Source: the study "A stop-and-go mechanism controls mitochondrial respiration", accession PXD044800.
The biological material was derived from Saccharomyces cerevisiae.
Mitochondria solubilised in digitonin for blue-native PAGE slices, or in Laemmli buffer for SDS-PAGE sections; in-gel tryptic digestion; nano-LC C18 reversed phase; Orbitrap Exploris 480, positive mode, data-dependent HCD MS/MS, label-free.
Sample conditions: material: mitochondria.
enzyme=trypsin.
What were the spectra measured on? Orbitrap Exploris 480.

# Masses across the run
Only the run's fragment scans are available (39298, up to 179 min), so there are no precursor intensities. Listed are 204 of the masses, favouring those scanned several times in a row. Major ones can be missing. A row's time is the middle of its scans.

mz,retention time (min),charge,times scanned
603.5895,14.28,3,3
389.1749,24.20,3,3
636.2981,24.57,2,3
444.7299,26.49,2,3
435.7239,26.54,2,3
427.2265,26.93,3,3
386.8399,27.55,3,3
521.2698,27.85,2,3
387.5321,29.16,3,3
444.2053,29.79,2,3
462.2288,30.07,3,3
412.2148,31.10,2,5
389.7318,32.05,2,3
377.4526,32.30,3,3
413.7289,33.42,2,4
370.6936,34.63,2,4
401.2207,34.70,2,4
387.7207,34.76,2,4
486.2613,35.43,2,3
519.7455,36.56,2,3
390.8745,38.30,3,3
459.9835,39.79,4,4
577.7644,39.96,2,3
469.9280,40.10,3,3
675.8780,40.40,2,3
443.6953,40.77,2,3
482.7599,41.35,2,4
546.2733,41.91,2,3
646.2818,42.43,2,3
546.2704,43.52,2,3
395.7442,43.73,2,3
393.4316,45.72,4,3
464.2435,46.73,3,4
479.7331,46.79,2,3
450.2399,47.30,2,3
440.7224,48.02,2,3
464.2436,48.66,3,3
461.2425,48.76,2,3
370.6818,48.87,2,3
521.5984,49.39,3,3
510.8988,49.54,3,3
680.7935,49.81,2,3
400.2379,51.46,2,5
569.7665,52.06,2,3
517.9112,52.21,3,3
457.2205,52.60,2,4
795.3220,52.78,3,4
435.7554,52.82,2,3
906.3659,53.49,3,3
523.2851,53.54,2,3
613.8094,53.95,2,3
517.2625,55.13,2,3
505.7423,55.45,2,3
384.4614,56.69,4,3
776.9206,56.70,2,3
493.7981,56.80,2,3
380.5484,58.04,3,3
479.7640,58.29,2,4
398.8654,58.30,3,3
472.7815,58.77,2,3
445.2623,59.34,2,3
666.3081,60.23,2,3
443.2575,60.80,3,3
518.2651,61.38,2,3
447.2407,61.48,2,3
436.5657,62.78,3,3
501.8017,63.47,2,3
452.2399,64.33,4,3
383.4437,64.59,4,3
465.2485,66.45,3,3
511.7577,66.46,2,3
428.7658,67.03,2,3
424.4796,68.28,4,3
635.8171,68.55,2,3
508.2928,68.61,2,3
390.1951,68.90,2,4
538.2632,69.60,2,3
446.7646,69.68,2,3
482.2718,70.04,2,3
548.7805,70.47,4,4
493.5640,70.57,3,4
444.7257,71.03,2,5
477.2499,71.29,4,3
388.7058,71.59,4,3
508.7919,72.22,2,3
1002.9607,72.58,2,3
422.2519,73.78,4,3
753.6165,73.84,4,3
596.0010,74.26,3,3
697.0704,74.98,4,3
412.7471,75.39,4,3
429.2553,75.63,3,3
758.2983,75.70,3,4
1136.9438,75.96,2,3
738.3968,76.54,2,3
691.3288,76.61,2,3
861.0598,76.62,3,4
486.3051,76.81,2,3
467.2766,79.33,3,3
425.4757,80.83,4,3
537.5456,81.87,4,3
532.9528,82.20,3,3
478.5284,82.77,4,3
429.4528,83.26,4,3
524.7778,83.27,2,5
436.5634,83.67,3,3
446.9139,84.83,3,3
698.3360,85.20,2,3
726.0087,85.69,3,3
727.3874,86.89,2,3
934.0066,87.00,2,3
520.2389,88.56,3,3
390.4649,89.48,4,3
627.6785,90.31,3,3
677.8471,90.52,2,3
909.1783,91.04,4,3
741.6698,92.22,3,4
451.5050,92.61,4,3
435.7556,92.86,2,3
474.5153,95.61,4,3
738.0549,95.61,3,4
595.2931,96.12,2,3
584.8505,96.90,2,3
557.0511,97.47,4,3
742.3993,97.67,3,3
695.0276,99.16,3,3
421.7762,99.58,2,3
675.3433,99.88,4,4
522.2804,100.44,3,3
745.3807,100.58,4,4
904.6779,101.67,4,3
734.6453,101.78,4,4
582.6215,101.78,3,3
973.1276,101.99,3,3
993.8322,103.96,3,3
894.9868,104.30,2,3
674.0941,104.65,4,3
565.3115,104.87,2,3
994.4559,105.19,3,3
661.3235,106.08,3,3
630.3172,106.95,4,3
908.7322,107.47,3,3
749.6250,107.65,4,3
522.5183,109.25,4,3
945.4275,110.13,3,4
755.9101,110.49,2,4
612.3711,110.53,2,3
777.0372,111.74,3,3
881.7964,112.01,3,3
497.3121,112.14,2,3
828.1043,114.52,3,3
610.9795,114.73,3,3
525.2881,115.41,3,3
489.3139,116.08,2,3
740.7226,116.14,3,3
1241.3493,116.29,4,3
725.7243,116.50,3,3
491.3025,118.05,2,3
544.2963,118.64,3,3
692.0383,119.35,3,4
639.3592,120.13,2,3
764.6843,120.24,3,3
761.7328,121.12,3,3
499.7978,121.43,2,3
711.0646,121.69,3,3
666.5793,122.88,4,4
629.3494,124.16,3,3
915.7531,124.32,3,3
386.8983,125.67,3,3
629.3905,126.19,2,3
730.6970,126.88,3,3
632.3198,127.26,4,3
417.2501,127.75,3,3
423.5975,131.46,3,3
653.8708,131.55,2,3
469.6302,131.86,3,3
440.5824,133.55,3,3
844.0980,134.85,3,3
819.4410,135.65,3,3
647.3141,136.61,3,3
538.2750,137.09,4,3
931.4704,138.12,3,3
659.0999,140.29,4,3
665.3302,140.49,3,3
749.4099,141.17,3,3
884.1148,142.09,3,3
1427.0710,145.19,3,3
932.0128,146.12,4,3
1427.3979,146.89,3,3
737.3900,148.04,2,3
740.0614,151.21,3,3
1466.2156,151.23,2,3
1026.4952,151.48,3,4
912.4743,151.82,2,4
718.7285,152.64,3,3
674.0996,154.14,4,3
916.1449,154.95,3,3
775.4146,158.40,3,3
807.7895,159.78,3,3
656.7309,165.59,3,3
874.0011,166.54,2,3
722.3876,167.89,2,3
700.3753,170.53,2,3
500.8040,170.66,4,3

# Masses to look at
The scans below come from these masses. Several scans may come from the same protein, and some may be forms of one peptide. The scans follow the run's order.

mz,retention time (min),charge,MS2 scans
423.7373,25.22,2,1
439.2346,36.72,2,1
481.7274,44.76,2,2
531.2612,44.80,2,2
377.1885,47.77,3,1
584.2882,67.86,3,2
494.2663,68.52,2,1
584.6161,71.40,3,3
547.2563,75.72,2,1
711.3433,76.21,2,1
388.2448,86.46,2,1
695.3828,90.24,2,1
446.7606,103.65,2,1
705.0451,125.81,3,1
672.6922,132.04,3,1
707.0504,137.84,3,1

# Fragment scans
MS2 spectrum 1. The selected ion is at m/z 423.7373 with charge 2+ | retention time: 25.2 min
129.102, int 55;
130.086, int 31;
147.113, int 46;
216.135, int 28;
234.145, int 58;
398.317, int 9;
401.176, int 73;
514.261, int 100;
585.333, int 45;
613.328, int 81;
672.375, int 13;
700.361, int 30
Match: REDLVSK
How sure: confident
From: Mitochondrial inner membrane magnesium transporter MFM1 (MFM1, Q02783)
Assignments:
mz,ion
147.113,y1+
234.145,y2+
401.176,b3+
514.261,b4+
613.328,b5+
700.361,b6+
129.102,y1-H2O+
130.086,y1-NH3+
216.135,y2-H2O+
585.333,a5+

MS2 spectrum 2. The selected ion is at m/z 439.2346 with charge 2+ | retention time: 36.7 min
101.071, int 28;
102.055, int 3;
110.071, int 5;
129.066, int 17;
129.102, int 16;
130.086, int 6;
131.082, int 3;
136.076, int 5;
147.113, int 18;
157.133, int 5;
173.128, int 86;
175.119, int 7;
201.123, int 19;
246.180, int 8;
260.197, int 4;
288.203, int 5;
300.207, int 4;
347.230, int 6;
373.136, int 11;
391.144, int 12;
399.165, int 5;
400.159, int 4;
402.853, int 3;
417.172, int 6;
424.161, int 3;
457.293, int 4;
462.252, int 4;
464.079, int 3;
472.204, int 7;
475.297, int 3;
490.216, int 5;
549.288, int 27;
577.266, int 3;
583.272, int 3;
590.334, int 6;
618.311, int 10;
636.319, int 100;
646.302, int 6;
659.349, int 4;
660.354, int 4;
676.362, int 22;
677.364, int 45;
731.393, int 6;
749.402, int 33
Match: GALSSDTVK
How sure: confident
From: Alpha-mannosidase (AMS1, P22855)
Assignments:
mz,ion
147.113,y1+
246.180,y2+
347.230,y3+
462.252,y4+
549.288,y5+
636.319,y6+
749.402,y7+
129.066,b2+
129.102,y1-H2O+
130.086,y1-NH3+
618.311,y6-H2O+
731.393,y7-H2O+
101.071,a2+
173.128,LS-CO internal
201.123,LS internal
391.144,SSDT internal

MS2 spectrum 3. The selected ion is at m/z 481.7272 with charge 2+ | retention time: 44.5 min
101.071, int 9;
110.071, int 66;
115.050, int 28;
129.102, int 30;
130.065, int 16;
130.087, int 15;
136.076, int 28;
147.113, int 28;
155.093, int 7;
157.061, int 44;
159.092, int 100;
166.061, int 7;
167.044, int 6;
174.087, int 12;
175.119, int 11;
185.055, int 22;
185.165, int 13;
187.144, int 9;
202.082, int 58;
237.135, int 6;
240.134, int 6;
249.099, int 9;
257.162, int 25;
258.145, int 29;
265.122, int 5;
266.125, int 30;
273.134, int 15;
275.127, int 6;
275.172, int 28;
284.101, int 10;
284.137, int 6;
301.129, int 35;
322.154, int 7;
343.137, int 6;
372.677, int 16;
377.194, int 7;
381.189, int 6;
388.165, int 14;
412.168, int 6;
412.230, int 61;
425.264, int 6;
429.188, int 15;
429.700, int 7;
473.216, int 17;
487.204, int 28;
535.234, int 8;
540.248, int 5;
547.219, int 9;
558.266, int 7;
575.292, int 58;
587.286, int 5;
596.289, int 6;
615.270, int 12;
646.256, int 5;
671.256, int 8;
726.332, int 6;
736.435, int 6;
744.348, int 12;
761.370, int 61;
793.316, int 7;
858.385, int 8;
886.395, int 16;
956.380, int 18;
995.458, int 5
Match: SNWYHQK
How sure: confident
From: Succinate dehydrogenase [ubiquinone] cytochrome b subunit, mitochondrial (SDH3, P33421)
Assignments:
mz,ion
147.113,y1+
275.172,y2+
412.230,y3+
575.292,y4+
761.370,y5+
381.189,y5++
202.082,b2+
388.165,b3+
129.102,y1-H2O+
130.087,y1-NH3+
257.162,y2-H2O+
258.145,y2-NH3+
558.266,y4-NH3+
744.348,y5-NH3+
372.677,y5-NH3++
858.385,y6-NH3+
429.700,y6-NH3++
185.055,b2-NH3+
671.256,b5-NH3+
174.087,a2+
473.216,parent-NH3++
266.125,HQ internal
273.134,NW-CO internal
301.129,NW internal
429.188,YHQ internal
615.270,WYHQ internal
101.071,Imm-Q
110.071,Imm-H
136.076,Imm-Y
159.092,Imm-W

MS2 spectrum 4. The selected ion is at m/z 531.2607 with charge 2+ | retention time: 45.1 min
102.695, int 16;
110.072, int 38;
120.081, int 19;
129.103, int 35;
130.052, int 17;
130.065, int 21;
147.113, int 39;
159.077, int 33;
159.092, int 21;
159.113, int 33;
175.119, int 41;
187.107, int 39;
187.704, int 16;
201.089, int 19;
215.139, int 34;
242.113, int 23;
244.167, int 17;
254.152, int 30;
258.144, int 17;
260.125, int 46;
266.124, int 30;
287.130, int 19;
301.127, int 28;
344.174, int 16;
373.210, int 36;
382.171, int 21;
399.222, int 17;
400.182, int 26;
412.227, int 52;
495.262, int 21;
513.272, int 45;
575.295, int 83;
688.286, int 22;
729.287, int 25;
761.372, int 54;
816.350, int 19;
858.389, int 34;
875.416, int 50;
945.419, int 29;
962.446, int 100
Against scan 3, this peptide measures about 99.07 Da heavier. Recurring here: that scan's y1+, y3+, y4+ and y5+.
Match: VSNWYHQK
How sure: confident
From: Succinate dehydrogenase [ubiquinone] cytochrome b subunit, mitochondrial (SDH3, P33421)
Assignments:
mz,ion
147.113,y1+
412.227,y3+
575.295,y4+
761.372,y5+
875.416,y6+
962.446,y7+
187.107,b2+
129.103,y1-H2O+
258.144,y2-NH3+
858.389,y6-NH3+
945.419,y7-NH3+
159.113,a2+
266.124,HQ internal
301.127,NW internal
110.072,Imm-H
159.092,Imm-W

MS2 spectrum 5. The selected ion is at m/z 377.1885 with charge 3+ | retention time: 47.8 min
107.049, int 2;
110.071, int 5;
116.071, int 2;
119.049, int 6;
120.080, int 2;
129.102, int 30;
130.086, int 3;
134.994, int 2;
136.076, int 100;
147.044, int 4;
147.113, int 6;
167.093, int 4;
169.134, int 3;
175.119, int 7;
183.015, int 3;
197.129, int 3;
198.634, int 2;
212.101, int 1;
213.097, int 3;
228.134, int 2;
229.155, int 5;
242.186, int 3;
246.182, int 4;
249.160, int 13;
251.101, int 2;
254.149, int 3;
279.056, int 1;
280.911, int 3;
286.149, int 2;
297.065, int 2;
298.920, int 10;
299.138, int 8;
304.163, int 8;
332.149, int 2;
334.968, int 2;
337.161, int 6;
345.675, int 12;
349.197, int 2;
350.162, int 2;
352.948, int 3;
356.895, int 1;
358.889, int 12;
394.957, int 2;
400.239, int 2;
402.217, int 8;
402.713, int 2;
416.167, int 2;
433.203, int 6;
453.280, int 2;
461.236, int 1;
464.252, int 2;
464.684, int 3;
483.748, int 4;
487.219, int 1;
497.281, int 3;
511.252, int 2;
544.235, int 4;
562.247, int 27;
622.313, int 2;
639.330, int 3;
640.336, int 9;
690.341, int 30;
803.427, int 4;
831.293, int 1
Match: YYLKEEER
How sure: confident
From: Large ribosomal subunit protein bL27m (MRP7, P12687)
Assignments:
mz,ion
175.119,y1+
304.163,y2+
433.203,y3+
562.247,y4+
690.341,y5+
345.675,y5++
803.427,y6+
402.217,y6++
483.748,y7++
286.149,y2-H2O+
544.235,y4-H2O+
337.161,y5-NH3++
299.138,a2+
242.186,LK internal
136.076,Imm-Y

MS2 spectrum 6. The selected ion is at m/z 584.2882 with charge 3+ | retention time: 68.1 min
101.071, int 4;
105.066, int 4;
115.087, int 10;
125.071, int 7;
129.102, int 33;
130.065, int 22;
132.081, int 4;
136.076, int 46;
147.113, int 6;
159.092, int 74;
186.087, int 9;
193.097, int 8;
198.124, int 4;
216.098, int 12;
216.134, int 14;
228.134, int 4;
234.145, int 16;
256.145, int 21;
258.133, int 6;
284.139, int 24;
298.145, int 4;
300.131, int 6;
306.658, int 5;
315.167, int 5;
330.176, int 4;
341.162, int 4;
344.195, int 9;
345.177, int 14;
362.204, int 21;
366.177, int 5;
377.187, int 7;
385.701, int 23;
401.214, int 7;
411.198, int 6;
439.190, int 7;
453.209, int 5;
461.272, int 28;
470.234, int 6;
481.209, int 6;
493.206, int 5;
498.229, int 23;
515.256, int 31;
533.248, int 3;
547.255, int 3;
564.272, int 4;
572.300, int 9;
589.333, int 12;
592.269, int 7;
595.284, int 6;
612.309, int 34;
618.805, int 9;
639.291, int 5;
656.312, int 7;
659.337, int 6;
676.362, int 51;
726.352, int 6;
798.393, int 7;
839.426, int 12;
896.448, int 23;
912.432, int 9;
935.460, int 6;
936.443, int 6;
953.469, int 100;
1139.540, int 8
Match: SKNANPWGGYSQVQSK
How sure: confident
From: Cytochrome c oxidase subunit 5A, mitochondrial (COX5A, P00424) (or a close relative)
Assignments:
mz,ion
147.113,y1+
234.145,y2+
362.204,y3+
461.272,y4+
589.333,y5+
676.362,y6+
839.426,y7+
896.448,y8+
953.469,y9+
1139.540,y10+
618.805,y11++
216.134,b2+
330.176,b3+
401.214,b4+
515.256,b5+
258.133,b5++
612.309,b6+
306.658,b6++
798.393,b7+
912.432,b9+
129.102,y1-H2O+
344.195,y3-H2O+
345.177,y3-NH3+
572.300,y5-NH3+
659.337,y6-NH3+
935.460,y9-H2O+
936.443,y9-NH3+
198.124,b2-H2O+
498.229,b5-NH3+
595.284,b6-NH3+
298.145,b6-NH3++
186.087,NA internal
216.098,SQ internal
228.134,QV internal
256.145,PW-CO internal
284.139,PW internal
300.131,NAN internal
315.167,SQV internal
341.162,PWG internal
101.071,Imm-Q
136.076,Imm-Y
159.092,Imm-W

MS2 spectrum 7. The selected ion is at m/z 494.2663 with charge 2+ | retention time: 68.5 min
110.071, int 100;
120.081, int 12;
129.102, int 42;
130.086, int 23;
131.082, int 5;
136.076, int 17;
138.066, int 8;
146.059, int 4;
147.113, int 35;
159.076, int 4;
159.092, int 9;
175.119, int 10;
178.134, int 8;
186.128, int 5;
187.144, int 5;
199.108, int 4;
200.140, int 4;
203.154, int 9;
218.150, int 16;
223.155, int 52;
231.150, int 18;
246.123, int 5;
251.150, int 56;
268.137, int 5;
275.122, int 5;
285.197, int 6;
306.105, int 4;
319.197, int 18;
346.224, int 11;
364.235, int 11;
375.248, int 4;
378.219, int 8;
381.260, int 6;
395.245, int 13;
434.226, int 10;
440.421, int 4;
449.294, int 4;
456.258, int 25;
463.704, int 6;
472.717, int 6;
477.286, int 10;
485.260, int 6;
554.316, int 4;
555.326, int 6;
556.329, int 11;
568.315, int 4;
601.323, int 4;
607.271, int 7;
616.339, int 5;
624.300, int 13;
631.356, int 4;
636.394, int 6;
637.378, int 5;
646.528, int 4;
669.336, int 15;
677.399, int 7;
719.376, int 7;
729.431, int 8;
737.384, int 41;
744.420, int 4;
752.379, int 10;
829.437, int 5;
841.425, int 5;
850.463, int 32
Match: HLIW(+3.99)DTAK
How sure: fairly confident
From: Succinate dehydrogenase [ubiquinone] cytochrome b subunit, mitochondrial (SDH3, P33421)
Assignments:
mz,ion
147.113,y1+
218.150,y2+
319.197,y3+
434.226,y4+
624.300,y5+
737.384,y6+
850.463,y7+
251.150,b2+
364.235,b3+
554.316,b4+
669.336,b5+
841.425,b7+
129.102,y1-H2O+
130.086,y1-NH3+
200.140,y2-H2O+
607.271,y5-NH3+
719.376,y6-H2O+
346.224,b3-H2O+
752.379,b6-H2O+
223.155,a2+
485.260,parent-H2O++
110.071,Imm-H
159.092,Imm-W

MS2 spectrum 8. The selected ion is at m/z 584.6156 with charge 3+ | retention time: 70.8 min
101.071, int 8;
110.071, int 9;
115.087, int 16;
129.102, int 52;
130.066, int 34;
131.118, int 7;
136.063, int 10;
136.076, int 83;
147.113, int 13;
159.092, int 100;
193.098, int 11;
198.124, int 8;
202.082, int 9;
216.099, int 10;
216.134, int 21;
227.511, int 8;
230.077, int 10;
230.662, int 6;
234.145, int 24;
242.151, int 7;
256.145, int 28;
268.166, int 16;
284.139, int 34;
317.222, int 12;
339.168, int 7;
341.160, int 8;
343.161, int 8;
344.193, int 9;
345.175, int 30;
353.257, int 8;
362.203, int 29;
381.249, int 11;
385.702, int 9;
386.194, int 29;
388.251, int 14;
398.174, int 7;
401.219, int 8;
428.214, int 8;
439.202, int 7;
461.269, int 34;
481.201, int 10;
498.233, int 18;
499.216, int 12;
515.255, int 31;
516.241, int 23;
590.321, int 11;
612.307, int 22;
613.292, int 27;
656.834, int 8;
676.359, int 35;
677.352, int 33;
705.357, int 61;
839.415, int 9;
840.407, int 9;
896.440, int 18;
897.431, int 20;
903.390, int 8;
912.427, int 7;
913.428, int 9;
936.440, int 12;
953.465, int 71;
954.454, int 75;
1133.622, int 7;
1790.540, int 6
Against scan 6, the neutral mass is about 0.98 Da heavier. The peaks in common include scan 6's b4+, b5+, b6+, b9+, y1+, y2+, y3+ and y4+. Moved by the same mass: that scan's y5+ to 590.321, y6+ to 677.352, y7+ to 840.407, y8+ to 897.431, y9+ to 954.454.
Match: SKNANPWGGYSQ(+0.98)VQSK
How sure: fairly confident
From: Cytochrome c oxidase subunit 5A, mitochondrial (COX5A, P00424) (or a close relative)
Assignments:
mz,ion
147.113,y1+
234.145,y2+
362.203,y3+
461.269,y4+
590.321,y5+
677.352,y6+
840.407,y7+
897.431,y8+
954.454,y9+
216.134,b2+
401.219,b4+
515.255,b5+
612.307,b6+
428.214,b8++
912.427,b9+
129.102,y1-H2O+
344.193,y3-H2O+
345.175,y3-NH3+
936.440,y9-H2O+
198.124,b2-H2O+
498.233,b5-NH3+
216.099,QS internal
256.145,PW-CO internal
284.139,PW internal
341.160,PWG internal
101.071,Imm-Q
136.076,Imm-Y
159.092,Imm-W

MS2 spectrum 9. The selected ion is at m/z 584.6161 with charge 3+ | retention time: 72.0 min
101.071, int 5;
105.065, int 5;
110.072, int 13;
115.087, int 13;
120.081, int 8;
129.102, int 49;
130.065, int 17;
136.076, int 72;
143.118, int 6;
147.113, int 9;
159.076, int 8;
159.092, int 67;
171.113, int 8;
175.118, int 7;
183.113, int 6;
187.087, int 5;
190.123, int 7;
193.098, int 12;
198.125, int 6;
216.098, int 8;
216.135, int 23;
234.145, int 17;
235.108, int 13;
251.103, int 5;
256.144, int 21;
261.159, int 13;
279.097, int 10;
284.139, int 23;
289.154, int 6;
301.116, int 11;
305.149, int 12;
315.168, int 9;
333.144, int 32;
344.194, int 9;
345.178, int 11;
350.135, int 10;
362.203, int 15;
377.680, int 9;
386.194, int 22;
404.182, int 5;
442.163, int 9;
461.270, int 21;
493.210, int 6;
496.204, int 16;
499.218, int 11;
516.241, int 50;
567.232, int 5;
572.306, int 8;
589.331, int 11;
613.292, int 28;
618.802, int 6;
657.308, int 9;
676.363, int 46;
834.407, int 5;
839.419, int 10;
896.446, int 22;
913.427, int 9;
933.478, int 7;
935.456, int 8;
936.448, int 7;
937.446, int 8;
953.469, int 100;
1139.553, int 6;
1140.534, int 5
Same precursor as scan 8. A modification may sit on another residue here, which would move the fragments between the two sites. Shared peaks include scan 8's b2+, y1+, y2+, y3+ and y4+.
Match: SKN(+0.98)ANPWGGYSQVQSK
How sure: tentative
Could also be: SKNAN(+0.98)PWGGYSQVQSK - tentative
These differ only in where the modification sits.
From: Cytochrome c oxidase subunit 5A, mitochondrial (COX5A, P00424) (or a close relative)
Assignments (first sequence):
mz,ion
147.113,y1+
234.145,y2+
362.203,y3+
461.270,y4+
589.331,y5+
676.363,y6+
839.419,y7+
896.446,y8+
953.469,y9+
1139.553,y10+
618.802,y11++
216.135,b2+
516.241,b5+
613.292,b6+
913.427,b9+
129.102,y1-H2O+
344.194,y3-H2O+
345.178,y3-NH3+
572.306,y5-NH3+
935.456,y9-H2O+
936.448,y9-NH3+
198.125,b2-H2O+
499.218,b5-NH3+
216.098,SQ internal
251.103,YS internal
256.144,PW-CO internal
284.139,PW internal
301.116,N(+0.98)AN internal
315.168,KN(+0.98)A internal
101.071,Imm-Q
136.076,Imm-Y
159.092,Imm-W
937.446,y9-NH3+ iso1

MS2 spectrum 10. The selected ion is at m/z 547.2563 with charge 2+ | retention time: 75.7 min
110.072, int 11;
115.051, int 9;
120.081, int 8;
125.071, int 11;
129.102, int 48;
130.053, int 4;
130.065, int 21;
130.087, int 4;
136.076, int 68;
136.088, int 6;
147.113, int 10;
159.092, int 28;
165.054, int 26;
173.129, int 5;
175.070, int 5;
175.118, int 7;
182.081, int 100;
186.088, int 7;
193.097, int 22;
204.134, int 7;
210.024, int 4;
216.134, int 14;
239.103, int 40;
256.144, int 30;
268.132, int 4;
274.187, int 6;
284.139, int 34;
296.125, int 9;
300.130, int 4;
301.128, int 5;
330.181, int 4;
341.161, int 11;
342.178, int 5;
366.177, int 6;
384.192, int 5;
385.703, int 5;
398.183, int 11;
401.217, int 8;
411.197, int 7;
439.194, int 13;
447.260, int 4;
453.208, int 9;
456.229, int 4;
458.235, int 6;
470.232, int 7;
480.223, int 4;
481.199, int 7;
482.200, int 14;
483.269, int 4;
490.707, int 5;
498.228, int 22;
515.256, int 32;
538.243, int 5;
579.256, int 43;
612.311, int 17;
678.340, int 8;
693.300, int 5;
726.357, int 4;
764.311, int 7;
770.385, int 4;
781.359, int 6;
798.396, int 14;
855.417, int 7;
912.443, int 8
Against scan 6, this peptide measures about 657.34 Da lighter. The peaks in common include scan 6's b2+, b3+, b4+, b5+, b6+, b7+ and b9+. Shifted by that mass: that scan's y7+ to 182.081 (y1+ here), y8+ to 239.103 (y2+ here), y9+ to 296.125 (y3+ here), y10+ to 482.200 (y4+ here).
Match: SKNANPWGGY
How sure: confident
From: Cytochrome c oxidase subunit 5A, mitochondrial (COX5A, P00424) (or a close relative)
Assignments:
mz,ion
182.081,y1+
239.103,y2+
296.125,y3+
482.200,y4+
579.256,y5+
693.300,y6+
216.134,b2+
330.181,b3+
401.217,b4+
515.256,b5+
612.311,b6+
798.396,b7+
855.417,b8+
912.443,b9+
384.192,b4-NH3+
498.228,b5-NH3+
781.359,b7-NH3+
538.243,parent-H2O++
115.051,GG internal
186.088,NA internal
256.144,PW-CO internal
284.139,PW internal
300.130,NAN internal
301.128,WGG internal
341.161,PWG internal
398.183,NPW internal
136.076,Imm-Y
159.092,Imm-W

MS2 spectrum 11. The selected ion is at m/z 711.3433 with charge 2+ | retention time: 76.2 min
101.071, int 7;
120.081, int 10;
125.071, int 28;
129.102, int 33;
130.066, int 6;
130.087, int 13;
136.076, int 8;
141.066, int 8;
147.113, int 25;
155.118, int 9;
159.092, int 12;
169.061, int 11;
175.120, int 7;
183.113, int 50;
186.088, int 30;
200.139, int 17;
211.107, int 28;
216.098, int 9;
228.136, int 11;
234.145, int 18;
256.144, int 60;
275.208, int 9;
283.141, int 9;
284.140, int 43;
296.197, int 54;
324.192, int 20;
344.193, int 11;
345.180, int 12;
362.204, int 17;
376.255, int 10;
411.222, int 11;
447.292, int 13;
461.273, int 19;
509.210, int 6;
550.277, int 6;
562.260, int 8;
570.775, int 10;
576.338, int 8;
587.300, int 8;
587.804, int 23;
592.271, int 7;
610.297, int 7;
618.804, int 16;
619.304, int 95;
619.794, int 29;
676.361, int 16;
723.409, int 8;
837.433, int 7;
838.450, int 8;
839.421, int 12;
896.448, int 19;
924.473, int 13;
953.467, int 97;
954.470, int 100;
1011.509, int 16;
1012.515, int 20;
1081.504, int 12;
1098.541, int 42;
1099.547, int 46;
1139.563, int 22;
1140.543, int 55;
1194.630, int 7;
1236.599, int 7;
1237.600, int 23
Relative to scan 6, the neutral mass is about 329.17 Da lighter. The peaks in common include scan 6's y2+, y3+, y4+, y6+, y7+, y8+, y9+ and y11++. Moved by the same mass: that scan's b5+ to 186.088 (b2+ here), b6+ to 283.141 (b3+ here).
Match: ANPWGGYSQVQSK
How sure: confident
From: Cytochrome c oxidase subunit 5A, mitochondrial (COX5A, P00424) (or a close relative)
Assignments:
mz,ion
147.113,y1+
234.145,y2+
362.204,y3+
461.273,y4+
676.361,y6+
839.421,y7+
896.448,y8+
953.467,y9+
1236.599,y11+
618.804,y11++
186.088,b2+
283.141,b3+
129.102,y1-H2O+
130.087,y1-NH3+
344.193,y3-H2O+
345.180,y3-NH3+
610.297,y11-NH3++
169.061,b2-NH3+
509.210,b5-NH3+
101.071,Imm-Q
136.076,Imm-Y
159.092,Imm-W
954.470,y9+ iso1

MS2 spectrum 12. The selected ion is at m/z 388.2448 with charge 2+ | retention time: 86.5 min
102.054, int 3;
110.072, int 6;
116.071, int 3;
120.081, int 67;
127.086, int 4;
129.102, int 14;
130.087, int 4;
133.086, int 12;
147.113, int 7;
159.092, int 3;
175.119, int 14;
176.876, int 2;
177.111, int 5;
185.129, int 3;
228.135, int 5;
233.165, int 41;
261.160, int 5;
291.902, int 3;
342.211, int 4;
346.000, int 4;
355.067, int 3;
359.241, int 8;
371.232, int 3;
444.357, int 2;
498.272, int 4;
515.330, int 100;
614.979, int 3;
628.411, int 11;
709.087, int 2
Match: FIGVALR
How sure: leaning
From: Large ribosomal subunit protein bL27m (MRP7, P12687), if the peptide is right
Assignments:
mz,ion
175.119,y1+
359.241,y3+
515.330,y5+
628.411,y6+
261.160,b2+
342.211,y3-NH3+
233.165,a2+
185.129,AL internal
228.135,GVA internal
120.081,Imm-F

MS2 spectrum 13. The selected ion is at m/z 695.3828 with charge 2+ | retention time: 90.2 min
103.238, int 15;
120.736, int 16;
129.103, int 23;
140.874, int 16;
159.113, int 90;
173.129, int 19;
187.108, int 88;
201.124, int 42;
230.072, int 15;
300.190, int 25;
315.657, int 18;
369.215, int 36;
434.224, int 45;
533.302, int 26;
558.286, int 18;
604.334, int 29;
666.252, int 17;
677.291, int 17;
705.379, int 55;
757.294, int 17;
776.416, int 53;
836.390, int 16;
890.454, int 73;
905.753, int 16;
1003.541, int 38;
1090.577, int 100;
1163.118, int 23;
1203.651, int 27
Match: SVISLNATAVTDAK
How sure: confident
From: Alpha-mannosidase (AMS1, P22855)
Assignments:
mz,ion
434.224,y4+
533.302,y5+
604.334,y6+
705.379,y7+
776.416,y8+
890.454,y9+
1003.541,y10+
1090.577,y11+
1203.651,y12+
187.108,b2+
300.190,b3+
129.103,y1-H2O+
201.124,y2-NH3+
369.215,b4-H2O+
159.113,a2+

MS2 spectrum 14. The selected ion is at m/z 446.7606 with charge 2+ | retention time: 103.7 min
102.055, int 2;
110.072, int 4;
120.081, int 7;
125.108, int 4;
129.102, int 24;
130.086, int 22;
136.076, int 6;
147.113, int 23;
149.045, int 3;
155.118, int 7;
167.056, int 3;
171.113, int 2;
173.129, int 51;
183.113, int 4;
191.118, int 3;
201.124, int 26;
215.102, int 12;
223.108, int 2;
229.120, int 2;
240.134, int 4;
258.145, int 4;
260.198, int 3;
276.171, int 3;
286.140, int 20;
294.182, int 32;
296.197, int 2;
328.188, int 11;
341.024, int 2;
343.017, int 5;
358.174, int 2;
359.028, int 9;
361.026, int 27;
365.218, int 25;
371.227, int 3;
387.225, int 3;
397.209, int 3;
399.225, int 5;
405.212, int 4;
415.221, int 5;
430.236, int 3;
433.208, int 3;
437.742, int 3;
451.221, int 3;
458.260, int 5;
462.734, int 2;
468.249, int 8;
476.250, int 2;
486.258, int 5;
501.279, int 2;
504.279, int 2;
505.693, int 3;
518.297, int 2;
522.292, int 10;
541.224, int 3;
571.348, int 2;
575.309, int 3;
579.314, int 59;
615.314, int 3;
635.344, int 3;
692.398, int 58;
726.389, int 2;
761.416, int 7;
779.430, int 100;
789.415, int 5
Match: LSGIDKFL
How sure: confident
From: Alpha-mannosidase (AMS1, P22855)
Assignments:
mz,ion
522.292,y4+
692.398,y6+
779.430,y7+
201.124,b2+
258.145,b3+
371.227,b4+
486.258,b5+
761.416,b7+
504.279,y4-H2O+
183.113,b2-H2O+
240.134,b3-H2O+
468.249,b5-H2O+
173.129,a2+
458.260,a5+
171.113,GI internal
229.120,ID internal
276.171,KF internal
286.140,GID internal
120.081,Imm-F

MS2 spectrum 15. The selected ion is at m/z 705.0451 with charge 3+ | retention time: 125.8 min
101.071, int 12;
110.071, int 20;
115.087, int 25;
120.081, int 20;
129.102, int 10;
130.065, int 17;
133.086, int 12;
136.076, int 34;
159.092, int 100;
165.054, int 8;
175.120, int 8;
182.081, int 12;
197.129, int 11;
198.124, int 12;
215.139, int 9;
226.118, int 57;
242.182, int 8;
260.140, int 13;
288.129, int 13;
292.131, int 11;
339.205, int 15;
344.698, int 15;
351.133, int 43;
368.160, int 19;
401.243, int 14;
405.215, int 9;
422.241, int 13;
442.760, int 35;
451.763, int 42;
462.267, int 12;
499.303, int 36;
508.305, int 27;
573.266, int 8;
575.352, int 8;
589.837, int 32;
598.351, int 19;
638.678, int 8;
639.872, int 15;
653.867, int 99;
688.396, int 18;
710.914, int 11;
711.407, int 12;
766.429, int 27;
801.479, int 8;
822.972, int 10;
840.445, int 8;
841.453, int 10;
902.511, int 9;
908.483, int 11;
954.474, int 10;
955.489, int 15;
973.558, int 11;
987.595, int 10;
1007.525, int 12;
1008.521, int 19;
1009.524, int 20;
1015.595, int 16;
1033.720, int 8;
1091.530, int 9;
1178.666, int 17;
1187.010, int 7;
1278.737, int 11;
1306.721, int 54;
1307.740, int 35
Match: RPISPHLTIYQPQLTWY
How sure: confident
From: Succinate dehydrogenase [ubiquinone] cytochrome b subunit, mitochondrial (SDH3, P33421)
Assignments:
mz,ion
182.081,y1+
368.160,y2+
688.396,b6+
344.698,b6++
801.479,b7+
401.243,b7++
902.511,b8+
451.763,b8++
1015.595,b9+
508.305,b9++
1178.666,b10+
589.837,b10++
1306.721,b11+
653.867,b11++
766.429,b13++
822.972,b14++
175.120,b3-H2O++
442.760,b8-H2O++
499.303,b9-H2O++
1278.737,a11+
197.129,LT-H2O internal
198.124,QP-CO internal
215.139,LT internal
226.118,QP internal
292.131,YQ internal
339.205,PQL internal
405.215,IYQ internal
101.071,Imm-Q
110.071,Imm-H
136.076,Imm-Y
159.092,Imm-W

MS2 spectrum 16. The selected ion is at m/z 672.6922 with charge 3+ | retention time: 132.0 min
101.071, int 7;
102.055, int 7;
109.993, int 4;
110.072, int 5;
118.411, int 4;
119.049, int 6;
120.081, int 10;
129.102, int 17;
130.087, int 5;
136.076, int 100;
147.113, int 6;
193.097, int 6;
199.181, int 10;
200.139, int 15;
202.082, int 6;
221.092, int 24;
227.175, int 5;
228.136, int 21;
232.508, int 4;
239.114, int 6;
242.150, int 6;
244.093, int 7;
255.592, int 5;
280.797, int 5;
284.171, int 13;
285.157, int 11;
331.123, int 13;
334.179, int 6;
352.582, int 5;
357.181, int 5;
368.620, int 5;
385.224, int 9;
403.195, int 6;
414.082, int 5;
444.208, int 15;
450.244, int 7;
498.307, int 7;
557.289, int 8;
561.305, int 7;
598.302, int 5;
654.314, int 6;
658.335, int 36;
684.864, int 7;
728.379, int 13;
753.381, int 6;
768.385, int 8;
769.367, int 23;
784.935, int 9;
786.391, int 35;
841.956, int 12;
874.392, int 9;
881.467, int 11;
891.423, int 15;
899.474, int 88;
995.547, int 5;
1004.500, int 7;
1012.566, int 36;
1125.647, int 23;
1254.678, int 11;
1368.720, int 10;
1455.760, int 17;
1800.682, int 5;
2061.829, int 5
Match: YGINLSNELILQC(+57.02)LTHK
How sure: confident
From: Large ribosomal subunit protein mL57 (MRPL15, P36523)
Assignments:
mz,ion
147.113,y1+
284.171,y2+
385.224,y3+
498.307,y4+
658.335,y5+
786.391,y6+
899.474,y7+
450.244,y7++
1012.566,y8+
1125.647,y9+
1254.678,y10+
1368.720,y11+
684.864,y11++
1455.760,y12+
728.379,y12++
784.935,y13++
841.956,y14++
221.092,b2+
334.179,b3+
561.305,b5+
891.423,b8+
1004.500,b9+
129.102,y1-H2O+
130.087,y1-NH3+
768.385,y6-H2O+
769.367,y6-NH3+
881.467,y7-H2O+
995.547,y8-NH3+
874.392,b8-NH3+
193.097,a2+
199.181,LI-CO internal
200.139,IN-CO internal
202.082,SN internal
227.175,LI internal
228.136,IN internal
239.114,TH internal
242.150,LQ internal
244.093,NE internal
285.157,GIN internal
331.123,SNE internal
444.208,LSNE internal
101.071,Imm-Q
102.055,Imm-E
110.072,Imm-H
136.076,Imm-Y

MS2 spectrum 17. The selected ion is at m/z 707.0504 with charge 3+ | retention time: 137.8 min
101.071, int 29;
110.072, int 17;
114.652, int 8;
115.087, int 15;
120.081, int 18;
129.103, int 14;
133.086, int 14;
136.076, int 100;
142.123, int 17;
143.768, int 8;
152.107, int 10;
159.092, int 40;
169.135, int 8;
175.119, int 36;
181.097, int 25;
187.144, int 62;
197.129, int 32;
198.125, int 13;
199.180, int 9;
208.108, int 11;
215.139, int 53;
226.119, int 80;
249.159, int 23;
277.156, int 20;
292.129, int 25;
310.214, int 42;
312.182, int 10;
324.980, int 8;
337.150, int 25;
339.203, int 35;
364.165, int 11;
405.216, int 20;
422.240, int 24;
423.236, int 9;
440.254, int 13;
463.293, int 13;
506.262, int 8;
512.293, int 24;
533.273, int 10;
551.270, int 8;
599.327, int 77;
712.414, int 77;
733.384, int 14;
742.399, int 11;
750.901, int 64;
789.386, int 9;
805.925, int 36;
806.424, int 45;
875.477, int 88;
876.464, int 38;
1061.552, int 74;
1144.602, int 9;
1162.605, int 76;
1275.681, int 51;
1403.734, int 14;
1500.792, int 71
Match: LTIYQPQLTWYLSSLHR
How sure: confident
From: Succinate dehydrogenase [ubiquinone] cytochrome b subunit, mitochondrial (SDH3, P33421)
Assignments:
mz,ion
175.119,y1+
312.182,y2+
512.293,y4+
599.327,y5+
712.414,y6+
875.477,y7+
1061.552,y8+
1162.605,y9+
1275.681,y10+
1403.734,y11+
1500.792,y12+
750.901,y12++
215.139,b2+
1144.602,y9-H2O+
742.399,y12-NH3++
805.925,y13-H2O++
806.424,y13-NH3++
197.129,b2-H2O+
310.214,b3-H2O+
187.144,a2+
198.125,QP-CO internal
226.119,QP internal
249.159,IY-CO internal
277.156,IY internal
292.129,YQ internal
339.203,PQL internal
405.216,IYQ internal
440.254,PQLT internal
506.262,TIYQ internal
101.071,Imm-Q
110.072,Imm-H
136.076,Imm-Y
159.092,Imm-W

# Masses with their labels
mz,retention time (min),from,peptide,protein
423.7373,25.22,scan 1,REDLVSK,MFM1
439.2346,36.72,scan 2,GALSSDTVK,AMS1
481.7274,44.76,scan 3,SNWYHQK,SDH3
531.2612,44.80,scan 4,VSNWYHQK,SDH3
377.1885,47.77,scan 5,YYLKEEER,MRP7
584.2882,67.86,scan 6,SKNANPWGGYSQVQSK,COX5A (or a close relative)
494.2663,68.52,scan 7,HLIW(+3.99)DTAK,SDH3
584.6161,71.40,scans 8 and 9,SKNANPWGGYSQ(+0.98)VQSK,COX5A (or a close relative)
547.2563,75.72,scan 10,SKNANPWGGY,COX5A (or a close relative)
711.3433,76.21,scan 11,ANPWGGYSQVQSK,COX5A (or a close relative)
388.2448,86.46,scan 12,FIGVALR (uncertain),"MRP7, if the peptide is right"
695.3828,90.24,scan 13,SVISLNATAVTDAK,AMS1
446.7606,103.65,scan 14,LSGIDKFL,AMS1
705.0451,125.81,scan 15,RPISPHLTIYQPQLTWY,SDH3
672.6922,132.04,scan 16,YGINLSNELILQC(+57.02)LTHK,MRPL15
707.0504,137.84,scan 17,LTIYQPQLTWYLSSLHR,SDH3

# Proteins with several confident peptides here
- Scans 2, 13 and 14: 3 peptides of Alpha-mannosidase (AMS1, P22855). These scans cover residues 425-432, 810-823 and 945-953 of its 1083 residues.
- Scans 3, 4, 7, 15 and 17: 5 peptides of Succinate dehydrogenase [ubiquinone] cytochrome b subunit, mitochondrial (SDH3, P33421). These scans cover residues 75-97, 129-136 and 163-170 of its 198 residues.
- Scans 6, 8, 9, 10 and 11: 3 peptides of Cytochrome c oxidase subunit 5A, mitochondrial (COX5A, P00424). These scans cover residues 138-153 of its 153 residues. Each could also come from a close relative.